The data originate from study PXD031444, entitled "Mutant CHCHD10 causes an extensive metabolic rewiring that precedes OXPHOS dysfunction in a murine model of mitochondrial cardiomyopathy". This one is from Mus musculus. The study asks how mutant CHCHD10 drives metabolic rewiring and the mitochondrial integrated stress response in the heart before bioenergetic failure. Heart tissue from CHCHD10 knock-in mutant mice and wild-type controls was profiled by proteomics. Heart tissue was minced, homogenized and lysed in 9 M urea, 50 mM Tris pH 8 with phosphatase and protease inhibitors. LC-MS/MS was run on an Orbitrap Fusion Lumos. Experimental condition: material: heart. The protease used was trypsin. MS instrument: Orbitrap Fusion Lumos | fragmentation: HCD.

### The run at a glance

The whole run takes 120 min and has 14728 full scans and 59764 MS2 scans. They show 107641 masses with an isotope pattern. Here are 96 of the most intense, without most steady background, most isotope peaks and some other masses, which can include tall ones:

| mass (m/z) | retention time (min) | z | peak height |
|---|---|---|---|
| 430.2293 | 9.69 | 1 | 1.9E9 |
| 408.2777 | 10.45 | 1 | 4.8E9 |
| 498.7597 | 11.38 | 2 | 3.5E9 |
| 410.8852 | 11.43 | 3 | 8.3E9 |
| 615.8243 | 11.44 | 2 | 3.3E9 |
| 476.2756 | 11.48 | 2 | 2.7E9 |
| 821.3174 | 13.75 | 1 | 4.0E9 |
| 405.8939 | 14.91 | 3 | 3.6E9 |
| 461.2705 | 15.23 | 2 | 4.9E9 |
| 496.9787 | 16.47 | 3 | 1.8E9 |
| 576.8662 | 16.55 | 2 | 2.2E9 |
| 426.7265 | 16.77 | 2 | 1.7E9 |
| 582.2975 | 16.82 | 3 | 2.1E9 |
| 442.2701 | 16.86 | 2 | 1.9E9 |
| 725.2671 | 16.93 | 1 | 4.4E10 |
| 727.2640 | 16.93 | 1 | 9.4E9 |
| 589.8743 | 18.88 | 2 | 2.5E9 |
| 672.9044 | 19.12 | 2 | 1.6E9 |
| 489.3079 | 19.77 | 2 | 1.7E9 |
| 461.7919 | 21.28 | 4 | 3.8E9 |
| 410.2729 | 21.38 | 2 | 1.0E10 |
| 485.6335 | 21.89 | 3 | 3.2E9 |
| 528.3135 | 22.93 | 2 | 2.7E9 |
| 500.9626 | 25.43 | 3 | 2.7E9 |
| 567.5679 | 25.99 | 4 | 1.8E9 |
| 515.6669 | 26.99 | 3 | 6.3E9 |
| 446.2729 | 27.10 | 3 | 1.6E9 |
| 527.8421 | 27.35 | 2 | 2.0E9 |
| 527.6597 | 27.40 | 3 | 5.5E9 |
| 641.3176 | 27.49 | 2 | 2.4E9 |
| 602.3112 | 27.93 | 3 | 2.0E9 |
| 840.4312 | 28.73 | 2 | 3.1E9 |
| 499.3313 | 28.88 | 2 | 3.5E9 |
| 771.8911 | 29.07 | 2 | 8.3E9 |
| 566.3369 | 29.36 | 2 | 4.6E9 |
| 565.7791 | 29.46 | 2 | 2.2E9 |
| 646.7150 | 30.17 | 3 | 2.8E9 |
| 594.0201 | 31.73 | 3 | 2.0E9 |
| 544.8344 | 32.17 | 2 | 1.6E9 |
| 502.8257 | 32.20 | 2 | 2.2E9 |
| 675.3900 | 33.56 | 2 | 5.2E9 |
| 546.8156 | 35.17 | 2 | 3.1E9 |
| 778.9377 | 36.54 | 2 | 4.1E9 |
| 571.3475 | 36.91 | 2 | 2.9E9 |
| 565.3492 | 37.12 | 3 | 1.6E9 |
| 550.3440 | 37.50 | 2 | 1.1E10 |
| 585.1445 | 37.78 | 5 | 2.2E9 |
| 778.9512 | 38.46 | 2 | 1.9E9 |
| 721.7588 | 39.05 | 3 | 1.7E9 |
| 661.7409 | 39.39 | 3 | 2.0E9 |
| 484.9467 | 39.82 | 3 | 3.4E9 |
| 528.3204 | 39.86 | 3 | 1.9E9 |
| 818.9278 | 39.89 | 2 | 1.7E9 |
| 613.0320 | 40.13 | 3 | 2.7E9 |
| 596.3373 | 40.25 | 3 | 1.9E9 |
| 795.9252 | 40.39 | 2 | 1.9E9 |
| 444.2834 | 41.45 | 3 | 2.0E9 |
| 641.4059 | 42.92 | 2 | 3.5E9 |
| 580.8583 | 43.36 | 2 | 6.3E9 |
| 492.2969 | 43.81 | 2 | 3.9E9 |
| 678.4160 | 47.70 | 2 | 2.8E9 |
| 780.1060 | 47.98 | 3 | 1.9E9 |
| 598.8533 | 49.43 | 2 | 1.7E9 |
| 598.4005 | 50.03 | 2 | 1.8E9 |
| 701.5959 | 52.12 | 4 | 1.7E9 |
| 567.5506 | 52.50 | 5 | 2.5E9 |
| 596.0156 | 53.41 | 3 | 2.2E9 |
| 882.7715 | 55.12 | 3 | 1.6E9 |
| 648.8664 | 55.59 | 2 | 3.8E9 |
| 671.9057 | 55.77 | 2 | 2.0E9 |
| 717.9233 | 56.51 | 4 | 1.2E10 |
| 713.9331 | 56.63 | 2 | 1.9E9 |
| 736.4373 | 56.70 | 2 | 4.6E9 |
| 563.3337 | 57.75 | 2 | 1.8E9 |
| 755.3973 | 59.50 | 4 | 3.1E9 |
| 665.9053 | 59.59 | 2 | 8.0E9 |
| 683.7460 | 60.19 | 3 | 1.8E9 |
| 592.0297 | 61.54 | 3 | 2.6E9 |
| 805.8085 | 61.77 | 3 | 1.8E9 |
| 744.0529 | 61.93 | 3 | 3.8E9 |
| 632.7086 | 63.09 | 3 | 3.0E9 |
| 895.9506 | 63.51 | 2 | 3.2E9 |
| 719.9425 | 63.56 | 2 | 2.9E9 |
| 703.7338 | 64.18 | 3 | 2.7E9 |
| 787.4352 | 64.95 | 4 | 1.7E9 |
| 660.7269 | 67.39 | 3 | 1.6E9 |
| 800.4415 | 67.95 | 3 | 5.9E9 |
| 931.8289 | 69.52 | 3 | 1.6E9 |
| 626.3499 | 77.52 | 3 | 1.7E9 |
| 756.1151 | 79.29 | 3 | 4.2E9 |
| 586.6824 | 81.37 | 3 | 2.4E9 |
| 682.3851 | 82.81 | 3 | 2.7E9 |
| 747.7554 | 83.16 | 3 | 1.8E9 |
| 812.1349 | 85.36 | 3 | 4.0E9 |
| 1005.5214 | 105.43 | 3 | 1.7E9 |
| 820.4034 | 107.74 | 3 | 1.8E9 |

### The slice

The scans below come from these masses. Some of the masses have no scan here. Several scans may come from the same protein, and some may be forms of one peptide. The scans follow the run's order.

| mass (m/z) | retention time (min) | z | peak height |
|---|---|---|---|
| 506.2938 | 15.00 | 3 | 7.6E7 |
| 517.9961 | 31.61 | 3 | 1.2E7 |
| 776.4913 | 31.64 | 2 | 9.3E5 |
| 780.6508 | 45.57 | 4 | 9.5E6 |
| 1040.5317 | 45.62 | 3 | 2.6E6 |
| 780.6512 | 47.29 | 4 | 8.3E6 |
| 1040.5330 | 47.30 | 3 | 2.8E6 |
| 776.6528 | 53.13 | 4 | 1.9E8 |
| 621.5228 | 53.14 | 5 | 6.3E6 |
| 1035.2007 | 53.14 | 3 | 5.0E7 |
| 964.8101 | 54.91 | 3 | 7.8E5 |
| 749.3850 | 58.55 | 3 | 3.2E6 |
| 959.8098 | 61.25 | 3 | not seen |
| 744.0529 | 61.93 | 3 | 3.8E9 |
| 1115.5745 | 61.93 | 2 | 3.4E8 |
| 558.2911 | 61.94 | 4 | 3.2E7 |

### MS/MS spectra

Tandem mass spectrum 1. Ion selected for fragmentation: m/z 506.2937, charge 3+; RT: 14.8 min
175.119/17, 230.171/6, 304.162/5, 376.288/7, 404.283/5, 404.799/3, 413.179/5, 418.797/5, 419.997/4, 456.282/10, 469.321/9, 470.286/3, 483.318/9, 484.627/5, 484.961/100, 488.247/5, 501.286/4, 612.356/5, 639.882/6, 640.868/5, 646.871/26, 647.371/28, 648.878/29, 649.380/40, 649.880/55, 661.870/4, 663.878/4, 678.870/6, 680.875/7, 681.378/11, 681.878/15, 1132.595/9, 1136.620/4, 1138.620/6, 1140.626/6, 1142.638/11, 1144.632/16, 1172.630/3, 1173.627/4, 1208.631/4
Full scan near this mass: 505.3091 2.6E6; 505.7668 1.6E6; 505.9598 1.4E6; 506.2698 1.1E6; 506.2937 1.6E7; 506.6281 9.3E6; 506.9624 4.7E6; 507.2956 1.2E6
Peptide: (tmtpro)-VK(tmtpro)EM(ox)TER
Confidence: very likely, 90%
Protein: Myosin-6 (Myh6, Q02566) (or a close relative)
Ion assignments: {"175.119": "y1", "304.162": "y2", "376.288": "a1", "404.283": "b1", "418.797": "b2++", "483.318": "b3++", "484.961": "precursor-CH4SO+++", "488.247": "y4-CH4SO"}

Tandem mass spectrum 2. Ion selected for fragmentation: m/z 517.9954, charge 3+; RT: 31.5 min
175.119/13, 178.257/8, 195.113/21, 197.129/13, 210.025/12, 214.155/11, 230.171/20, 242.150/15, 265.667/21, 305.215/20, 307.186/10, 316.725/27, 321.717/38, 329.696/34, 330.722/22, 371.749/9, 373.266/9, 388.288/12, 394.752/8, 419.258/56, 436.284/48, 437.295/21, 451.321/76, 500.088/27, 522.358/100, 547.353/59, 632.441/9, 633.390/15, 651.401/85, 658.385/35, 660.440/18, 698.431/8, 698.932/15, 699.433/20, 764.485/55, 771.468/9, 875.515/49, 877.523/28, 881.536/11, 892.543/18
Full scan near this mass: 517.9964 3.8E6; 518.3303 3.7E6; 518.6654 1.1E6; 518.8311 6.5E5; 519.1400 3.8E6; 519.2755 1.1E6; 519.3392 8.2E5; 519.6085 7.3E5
Peptide: NK(tmtpro)IQLEAK(tmtpro)
Confidence: near certain, 99%
Protein: Myosin-6 (Myh6, Q02566) (or a close relative)
Ion assignments: {"214.155": "int IQ-CO", "242.150": "int IQ", "265.667": "b2-NH3++", "305.215": "whole tag", "321.717": "b3-H2O++", "330.722": "b3++", "394.752": "b4++", "451.321": "y1", "522.358": "y2", "547.353": "b2", "632.441": "a3", "633.390": "y3-H2O", "651.401": "y3", "660.440": "b3", "764.485": "y4", "771.468": "b4-NH3", "875.515": "y5-NH3", "892.543": "y5"}

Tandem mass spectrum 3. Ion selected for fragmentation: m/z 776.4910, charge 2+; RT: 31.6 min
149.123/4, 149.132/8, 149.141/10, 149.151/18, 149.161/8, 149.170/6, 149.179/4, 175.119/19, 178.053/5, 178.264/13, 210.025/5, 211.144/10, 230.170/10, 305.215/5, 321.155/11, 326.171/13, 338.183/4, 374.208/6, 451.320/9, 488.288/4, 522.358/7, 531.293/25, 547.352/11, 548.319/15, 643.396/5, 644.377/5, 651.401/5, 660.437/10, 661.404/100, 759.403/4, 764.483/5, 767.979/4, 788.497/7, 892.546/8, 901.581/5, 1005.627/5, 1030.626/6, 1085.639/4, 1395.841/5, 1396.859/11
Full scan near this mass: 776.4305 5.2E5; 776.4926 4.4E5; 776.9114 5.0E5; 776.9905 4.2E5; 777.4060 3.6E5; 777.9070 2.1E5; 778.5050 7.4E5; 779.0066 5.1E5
Same neutral mass as scan 2, at another charge and at about the same time. Shared peaks include that scan's b2, b3, y1, y2, y3, y4 and y5.
Peptide: NK(tmtpro)IQLEAK(tmtpro)
Confidence: near certain, 99%
Protein: Myosin-6 (Myh6, Q02566) (or a close relative)
Ion assignments: {"305.215": "whole tag", "451.320": "y1", "522.358": "y2", "547.352": "b2", "651.401": "y3", "660.437": "b3", "764.483": "y4", "767.979": "precursor-NH3++", "788.497": "b4", "892.546": "y5", "901.581": "b5", "1005.627": "y6", "1030.626": "b6"}

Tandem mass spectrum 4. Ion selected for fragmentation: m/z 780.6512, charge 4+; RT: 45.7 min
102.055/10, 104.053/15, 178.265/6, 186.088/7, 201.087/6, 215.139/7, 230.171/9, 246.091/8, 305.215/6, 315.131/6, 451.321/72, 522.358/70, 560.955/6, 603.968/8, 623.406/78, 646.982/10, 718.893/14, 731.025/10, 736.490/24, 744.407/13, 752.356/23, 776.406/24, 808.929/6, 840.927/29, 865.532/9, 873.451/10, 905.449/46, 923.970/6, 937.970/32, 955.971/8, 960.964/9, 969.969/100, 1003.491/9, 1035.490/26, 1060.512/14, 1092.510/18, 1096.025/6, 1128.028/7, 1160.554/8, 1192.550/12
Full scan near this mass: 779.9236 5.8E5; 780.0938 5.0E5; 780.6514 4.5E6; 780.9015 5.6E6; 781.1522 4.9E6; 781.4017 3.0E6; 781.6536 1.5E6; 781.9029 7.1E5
Peptide: VK(tmtpro)EM(ox)TERLEDEEEMNAELTAK(tmtpro)
Confidence: near certain, 99%
Protein: Myosin-6 (Myh6, Q02566) (or a close relative)
Ion assignments: {"102.055": "immonium E", "104.053": "immonium M", "186.088": "int NA", "201.087": "int AE", "215.139": "int LT", "246.091": "int MN", "305.215": "whole tag", "315.131": "int NAE", "451.321": "y1", "522.358": "y2", "560.955": "b11+++", "603.968": "b12+++", "623.406": "y3", "646.982": "b13+++", "718.893": "b9++", "736.490": "y4", "752.356": "b16+++", "776.406": "b10++", "840.927": "b11++", "865.532": "y5", "905.449": "b12++", "960.964": "b13-H2O++", "969.969": "b13++", "1035.490": "b14++", "1092.510": "b15++", "1128.028": "b16++", "1192.550": "b17++"}

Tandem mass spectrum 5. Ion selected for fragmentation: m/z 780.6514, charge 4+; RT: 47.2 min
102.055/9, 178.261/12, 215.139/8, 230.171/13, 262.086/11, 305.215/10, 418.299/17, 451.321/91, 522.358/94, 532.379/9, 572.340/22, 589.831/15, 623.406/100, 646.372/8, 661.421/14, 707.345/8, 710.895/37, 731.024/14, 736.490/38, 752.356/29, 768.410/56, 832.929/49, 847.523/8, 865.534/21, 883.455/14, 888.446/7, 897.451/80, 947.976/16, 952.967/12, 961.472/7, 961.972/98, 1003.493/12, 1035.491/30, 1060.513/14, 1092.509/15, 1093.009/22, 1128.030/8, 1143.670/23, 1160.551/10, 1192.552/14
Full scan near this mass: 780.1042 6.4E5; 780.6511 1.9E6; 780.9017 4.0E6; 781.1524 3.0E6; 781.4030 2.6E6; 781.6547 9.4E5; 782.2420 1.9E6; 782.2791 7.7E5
Same precursor as scan 4, but 2 min later. A modification may sit on another residue here, which would move the fragments between the two sites. The peaks in common include that scan's b16++, b16+++, b17++, y1, y2, y3, y4 and y5.
Peptide: VK(tmtpro)EMTERLEDEEEM(ox)NAELTAK(tmtpro)
Confidence: near certain, 98%
Protein: Myosin-6 (Myh6, Q02566) (or a close relative)
Ion assignments: {"102.055": "immonium E", "215.139": "int LT", "262.086": "int M(ox)N", "305.215": "whole tag", "451.321": "y1", "522.358": "y2", "532.379": "b2", "589.831": "b7++", "623.406": "y3", "646.372": "b8++", "661.421": "b3", "710.895": "b9++", "736.490": "y4", "752.356": "b16+++", "768.410": "b10++", "832.929": "b11++", "847.523": "y5-H2O", "865.534": "y5", "888.446": "b12-H2O++", "897.451": "b12++", "952.967": "b13-H2O++", "961.972": "b13++", "1035.491": "b14++", "1092.509": "b15++", "1093.009": "b15++ isotope", "1128.030": "b16++", "1192.552": "b17++"}

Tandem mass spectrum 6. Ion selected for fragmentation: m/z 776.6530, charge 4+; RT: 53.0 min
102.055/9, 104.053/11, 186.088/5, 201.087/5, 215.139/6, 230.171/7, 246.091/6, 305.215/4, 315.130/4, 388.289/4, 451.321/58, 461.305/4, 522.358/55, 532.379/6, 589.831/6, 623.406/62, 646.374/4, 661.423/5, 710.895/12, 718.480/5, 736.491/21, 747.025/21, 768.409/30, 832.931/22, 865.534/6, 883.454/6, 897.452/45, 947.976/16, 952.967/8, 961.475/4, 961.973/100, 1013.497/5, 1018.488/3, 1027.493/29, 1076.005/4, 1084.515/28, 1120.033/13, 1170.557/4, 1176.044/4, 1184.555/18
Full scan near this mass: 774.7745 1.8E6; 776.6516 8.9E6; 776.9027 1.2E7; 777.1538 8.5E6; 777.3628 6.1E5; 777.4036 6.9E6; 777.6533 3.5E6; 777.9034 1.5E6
Compared with scan 4, the neutral mass is about 15.99 Da lighter. Shared peaks include that scan's y1, y2, y3, y4 and y5. Shifted by that mass, divided by the ion's charge: that scan's b9++ to 710.895, b10++ to 768.409, b11++ to 832.931, b12++ to 897.452, b13++ to 961.973.
Peptide: VK(tmtpro)EMTERLEDEEEMNAELTAK(tmtpro)
Confidence: near certain, 99%
Protein: Myosin-6 (Myh6, Q02566) (or a close relative)
Ion assignments: {"102.055": "immonium E", "104.053": "immonium M", "186.088": "int NA", "201.087": "int AE", "215.139": "int LT", "246.091": "int MN", "305.215": "whole tag", "315.130": "int NAE", "451.321": "y1", "522.358": "y2", "532.379": "b2", "589.831": "b7++", "623.406": "y3", "646.374": "b8++", "661.423": "b3", "710.895": "b9++", "718.480": "y4-H2O", "736.491": "y4", "747.025": "b16+++", "768.409": "b10++", "832.931": "b11++", "865.534": "y5", "897.452": "b12++", "952.967": "b13-H2O++", "961.973": "b13++", "1018.488": "b14-H2O++", "1027.493": "b14++", "1076.005": "b15-NH3++", "1084.515": "b15++", "1120.033": "b16++", "1176.044": "b17-NH3++", "1184.555": "b17++"}

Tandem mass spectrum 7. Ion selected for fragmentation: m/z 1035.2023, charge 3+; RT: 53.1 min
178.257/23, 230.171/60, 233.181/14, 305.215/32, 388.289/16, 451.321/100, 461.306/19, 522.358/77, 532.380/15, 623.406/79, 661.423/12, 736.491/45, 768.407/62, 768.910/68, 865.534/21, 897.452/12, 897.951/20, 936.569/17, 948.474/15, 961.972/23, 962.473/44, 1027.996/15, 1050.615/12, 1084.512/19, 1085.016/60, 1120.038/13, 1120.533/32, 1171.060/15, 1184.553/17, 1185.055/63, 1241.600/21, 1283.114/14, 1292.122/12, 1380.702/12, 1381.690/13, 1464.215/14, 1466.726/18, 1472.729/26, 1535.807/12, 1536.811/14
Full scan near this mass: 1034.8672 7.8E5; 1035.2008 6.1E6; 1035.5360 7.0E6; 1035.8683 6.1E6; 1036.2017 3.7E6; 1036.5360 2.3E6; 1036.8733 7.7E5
The same neutral mass as scan 6, at another charge and at about the same time. Recurring here: that scan's b15++, b16++, b17++, y1, y2, y3, y4 and y5.
Peptide: VK(tmtpro)EMTERLEDEEEMNAELTAK(tmtpro)
Confidence: near certain, 99%
Protein: Myosin-6 (Myh6, Q02566) (or a close relative)
Ion assignments: {"305.215": "whole tag", "451.321": "y1", "522.358": "y2", "532.380": "b2", "623.406": "y3", "661.423": "b3", "736.491": "y4", "768.407": "b10++", "768.910": "b10++ isotope", "865.534": "y5", "897.452": "b12++", "897.951": "b12++ isotope", "936.569": "y6", "961.972": "b13++", "962.473": "b13++ isotope", "1050.615": "y7", "1084.512": "b15++", "1120.038": "b16++", "1120.533": "b16++ isotope", "1184.553": "b17++", "1283.114": "b19-NH3++", "1535.807": "b10", "1536.811": "b10 isotope"}

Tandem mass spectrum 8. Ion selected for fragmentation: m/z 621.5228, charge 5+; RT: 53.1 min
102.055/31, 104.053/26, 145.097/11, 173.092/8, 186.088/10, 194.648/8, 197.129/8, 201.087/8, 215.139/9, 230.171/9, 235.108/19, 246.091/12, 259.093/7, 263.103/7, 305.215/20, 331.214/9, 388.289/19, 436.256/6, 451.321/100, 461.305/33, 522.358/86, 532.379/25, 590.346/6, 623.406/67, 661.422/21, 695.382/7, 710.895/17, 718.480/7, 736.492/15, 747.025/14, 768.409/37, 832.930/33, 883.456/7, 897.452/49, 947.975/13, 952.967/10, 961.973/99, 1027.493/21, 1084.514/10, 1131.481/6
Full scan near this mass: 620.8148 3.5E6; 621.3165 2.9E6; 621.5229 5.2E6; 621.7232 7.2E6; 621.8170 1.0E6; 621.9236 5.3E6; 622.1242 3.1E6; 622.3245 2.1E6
Same neutral mass as scan 6, in a different charge state and at about the same time. Shared peaks include that scan's b13++, b14++, b15++, b16+++, y1, y2, y3 and y4.
Peptide: VK(tmtpro)EMTERLEDEEEMNAELTAK(tmtpro)
Confidence: near certain, 99%
Protein: Myosin-6 (Myh6, Q02566) (or a close relative)
Ion assignments: {"102.055": "immonium E", "104.053": "immonium M", "145.097": "int TA-CO", "173.092": "int TA", "186.088": "int NA", "197.129": "int LT-H2O", "201.087": "int AE", "215.139": "int LT", "246.091": "int MN", "259.093": "int EE", "305.215": "whole tag", "331.214": "b3++", "451.321": "y1", "522.358": "y2", "532.379": "b2", "623.406": "y3", "661.422": "b3", "710.895": "b9++", "718.480": "y4-H2O", "736.492": "y4", "747.025": "b16+++", "768.409": "b10++", "832.930": "b11++", "897.452": "b12++", "952.967": "b13-H2O++", "961.973": "b13++", "1027.493": "b14++", "1084.514": "b15++"}

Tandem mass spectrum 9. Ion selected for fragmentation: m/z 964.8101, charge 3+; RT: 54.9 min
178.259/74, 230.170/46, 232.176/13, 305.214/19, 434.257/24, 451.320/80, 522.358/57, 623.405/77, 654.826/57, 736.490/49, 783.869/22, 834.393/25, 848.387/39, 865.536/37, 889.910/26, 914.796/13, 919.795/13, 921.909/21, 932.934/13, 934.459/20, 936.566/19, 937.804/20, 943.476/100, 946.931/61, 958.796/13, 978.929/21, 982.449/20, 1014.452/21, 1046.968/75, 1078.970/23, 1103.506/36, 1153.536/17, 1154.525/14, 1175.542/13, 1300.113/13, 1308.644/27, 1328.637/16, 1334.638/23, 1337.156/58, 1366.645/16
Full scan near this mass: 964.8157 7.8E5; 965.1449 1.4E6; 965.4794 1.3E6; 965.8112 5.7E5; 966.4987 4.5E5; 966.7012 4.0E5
Relative to scan 4, the neutral mass is about 227.17 Da lighter. The peaks in common include that scan's y1, y2, y3, y4 and y5. Shifted by that mass, divided by the ion's charge: scan 4's b14++ to 921.909 (b12++ here), b15++ to 978.929 (b13++ here), b16++ to 1014.452 (b14++ here), b17++ to 1078.970 (b15++ here).
Peptide: (tmtpro)-EMTERLEDEEEM(ox)NAELTAK(tmtpro)
Confidence: near certain, 99%
Protein: Myosin-6 (Myh6, Q02566) (or a close relative)
Ion assignments: {"305.214": "whole tag", "434.257": "b1", "451.320": "y1", "522.358": "y2", "623.405": "y3", "654.826": "b8++", "736.490": "y4", "783.869": "b10++", "848.387": "b11++", "865.536": "y5", "921.909": "b12++", "934.459": "b5-NH3", "936.566": "y6", "943.476": "precursor-CH4SO+++", "978.929": "b13++", "1014.452": "b14++", "1078.970": "b15++", "1308.644": "b8"}

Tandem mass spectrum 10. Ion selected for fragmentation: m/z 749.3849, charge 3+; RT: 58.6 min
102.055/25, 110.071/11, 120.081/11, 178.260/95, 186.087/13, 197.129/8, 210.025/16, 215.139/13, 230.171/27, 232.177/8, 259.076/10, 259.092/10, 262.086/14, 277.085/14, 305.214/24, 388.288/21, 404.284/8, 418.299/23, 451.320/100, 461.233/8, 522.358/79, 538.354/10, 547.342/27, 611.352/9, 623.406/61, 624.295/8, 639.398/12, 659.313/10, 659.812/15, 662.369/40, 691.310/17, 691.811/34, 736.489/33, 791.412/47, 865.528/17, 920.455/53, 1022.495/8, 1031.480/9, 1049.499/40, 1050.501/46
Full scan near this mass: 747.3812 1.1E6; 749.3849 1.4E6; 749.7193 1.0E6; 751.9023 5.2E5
Against scan 9, this peptide measures about 646.28 Da lighter. Recurring here: scan 9's y1, y2, y3, y4 and y5. Shifted by that mass: scan 9's b8 to 662.369 (b3 here).
Peptide: (tmtpro)-LEDEEEM(ox)NAELTAK(tmtpro)
Confidence: near certain, 99%
Protein: Myosin-6 (Myh6, Q02566) (or a close relative)
Ion assignments: {"102.055": "immonium E", "186.087": "int NA", "197.129": "int LT-H2O", "215.139": "int LT", "259.076": "int EM(ox)-H2O", "259.092": "int EE", "262.086": "int M(ox)N", "277.085": "int EM(ox)", "305.214": "whole tag", "418.299": "b1", "451.320": "y1", "522.358": "y2", "547.342": "b2", "623.406": "y3", "662.369": "b3", "736.489": "y4", "791.412": "b4", "865.528": "y5", "920.455": "b5", "1031.480": "b6-H2O", "1049.499": "b6", "1050.501": "b6 isotope"}

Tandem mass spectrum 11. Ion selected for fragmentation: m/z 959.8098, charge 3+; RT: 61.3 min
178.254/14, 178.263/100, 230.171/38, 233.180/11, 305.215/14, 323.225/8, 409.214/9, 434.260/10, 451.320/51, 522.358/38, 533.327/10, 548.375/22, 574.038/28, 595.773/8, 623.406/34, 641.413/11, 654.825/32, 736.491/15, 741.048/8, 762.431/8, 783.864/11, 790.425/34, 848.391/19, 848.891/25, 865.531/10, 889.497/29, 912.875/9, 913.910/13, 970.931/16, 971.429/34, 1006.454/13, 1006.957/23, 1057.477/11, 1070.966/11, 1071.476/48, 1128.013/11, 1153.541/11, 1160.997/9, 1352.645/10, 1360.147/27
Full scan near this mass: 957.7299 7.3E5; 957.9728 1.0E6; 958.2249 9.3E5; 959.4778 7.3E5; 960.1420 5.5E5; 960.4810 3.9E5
Peptide: (tmtpro)-EMTERLEDEEEMNAELTAK(tmtpro) with an M+1 precursor
Confidence: likely, 80%
Runners-up: (tmtpro)-EMTERLEDEEEMN(deam)AELTAK(tmtpro) - long shot, 10%
Protein: Myosin-6 (Myh6, Q02566) (or a close relative)
Ion assignments, taking the likeliest candidate: {"305.215": "whole tag", "434.260": "b1", "451.320": "y1", "522.358": "y2", "623.406": "y3", "654.825": "b8++", "736.491": "y4", "783.864": "b10++", "848.391": "b11++", "848.891": "b11++ isotope", "865.531": "y5", "913.910": "b12++", "970.931": "b13++", "971.429": "b13++ isotope", "1006.454": "b14++", "1006.957": "b14++ isotope", "1070.966": "b15++", "1071.476": "b15++ isotope"}

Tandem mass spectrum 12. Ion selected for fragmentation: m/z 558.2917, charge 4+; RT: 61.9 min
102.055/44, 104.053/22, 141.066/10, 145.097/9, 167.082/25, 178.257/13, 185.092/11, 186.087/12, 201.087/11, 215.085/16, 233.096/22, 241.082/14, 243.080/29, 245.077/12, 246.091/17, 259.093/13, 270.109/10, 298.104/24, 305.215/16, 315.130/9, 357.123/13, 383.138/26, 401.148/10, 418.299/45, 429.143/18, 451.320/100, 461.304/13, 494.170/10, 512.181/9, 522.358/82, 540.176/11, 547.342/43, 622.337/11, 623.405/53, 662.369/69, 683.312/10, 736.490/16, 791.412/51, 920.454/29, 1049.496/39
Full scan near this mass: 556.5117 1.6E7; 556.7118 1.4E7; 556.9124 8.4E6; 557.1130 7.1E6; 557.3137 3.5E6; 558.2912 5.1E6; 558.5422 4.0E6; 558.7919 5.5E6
Compared with scan 10, the neutral mass is about 16.00 Da lighter. Shared peaks include scan 10's b3, b4, b5, b6, y1, y2, y3 and y4.
Peptide: (tmtpro)-LEDEEEMNAELTAK(tmtpro)
Confidence: near certain, 99%
Protein: Myosin-6 (Myh6, Q02566) (or a close relative)
Ion assignments: {"102.055": "immonium E", "104.053": "immonium M", "186.087": "int NA", "201.087": "int AE", "241.082": "int EE-H2O", "245.077": "int ED", "246.091": "int MN", "259.093": "int EE", "305.215": "whole tag", "315.130": "int NAE", "418.299": "b1", "451.320": "y1", "522.358": "y2", "547.342": "b2", "623.405": "y3", "662.369": "b3", "736.490": "y4", "791.412": "b4", "920.454": "b5", "1049.496": "b6"}

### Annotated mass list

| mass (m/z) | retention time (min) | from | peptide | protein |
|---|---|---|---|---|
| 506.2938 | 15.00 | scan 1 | (tmtpro)-VK(tmtpro)EM(ox)TER | Myh6 (or a close relative) |
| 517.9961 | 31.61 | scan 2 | NK(tmtpro)IQLEAK(tmtpro) | Myh6 (or a close relative) |
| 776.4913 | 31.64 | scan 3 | NK(tmtpro)IQLEAK(tmtpro) | Myh6 (or a close relative) |
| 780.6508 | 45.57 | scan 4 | VK(tmtpro)EM(ox)TERLEDEEEMNAELTAK(tmtpro) | Myh6 (or a close relative) |
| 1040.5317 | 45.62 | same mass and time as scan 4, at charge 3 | VK(tmtpro)EM(ox)TERLEDEEEMNAELTAK(tmtpro) | Myh6 (or a close relative) |
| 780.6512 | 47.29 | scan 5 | VK(tmtpro)EMTERLEDEEEM(ox)NAELTAK(tmtpro) | Myh6 (or a close relative) |
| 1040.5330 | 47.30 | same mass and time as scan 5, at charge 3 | VK(tmtpro)EMTERLEDEEEM(ox)NAELTAK(tmtpro) | Myh6 (or a close relative) |
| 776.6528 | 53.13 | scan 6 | VK(tmtpro)EMTERLEDEEEMNAELTAK(tmtpro) | Myh6 (or a close relative) |
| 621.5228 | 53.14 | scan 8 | VK(tmtpro)EMTERLEDEEEMNAELTAK(tmtpro) | Myh6 (or a close relative) |
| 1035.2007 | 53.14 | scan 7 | VK(tmtpro)EMTERLEDEEEMNAELTAK(tmtpro) | Myh6 (or a close relative) |
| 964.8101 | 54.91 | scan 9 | (tmtpro)-EMTERLEDEEEM(ox)NAELTAK(tmtpro) | Myh6 (or a close relative) |
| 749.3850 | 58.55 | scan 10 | (tmtpro)-LEDEEEM(ox)NAELTAK(tmtpro) | Myh6 (or a close relative) |
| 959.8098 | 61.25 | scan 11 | (tmtpro)-EMTERLEDEEEMNAELTAK(tmtpro) with an M+1 precursor (uncertain) | Myh6 (or a close relative) |
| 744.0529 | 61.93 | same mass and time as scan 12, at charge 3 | (tmtpro)-LEDEEEMNAELTAK(tmtpro) | Myh6 (or a close relative) |
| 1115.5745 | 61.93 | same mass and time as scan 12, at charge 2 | (tmtpro)-LEDEEEMNAELTAK(tmtpro) | Myh6 (or a close relative) |
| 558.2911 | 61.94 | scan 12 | (tmtpro)-LEDEEEMNAELTAK(tmtpro) | Myh6 (or a close relative) |

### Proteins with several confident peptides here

- Scans 1, 2, 3, 4, 5, 6, 7, 8, 9, 10, 11 and 12: 5 peptides of Myosin-6 (Myh6, Q02566). These scans cover residues 913-941 of its 1938 residues. Each could also come from a close relative.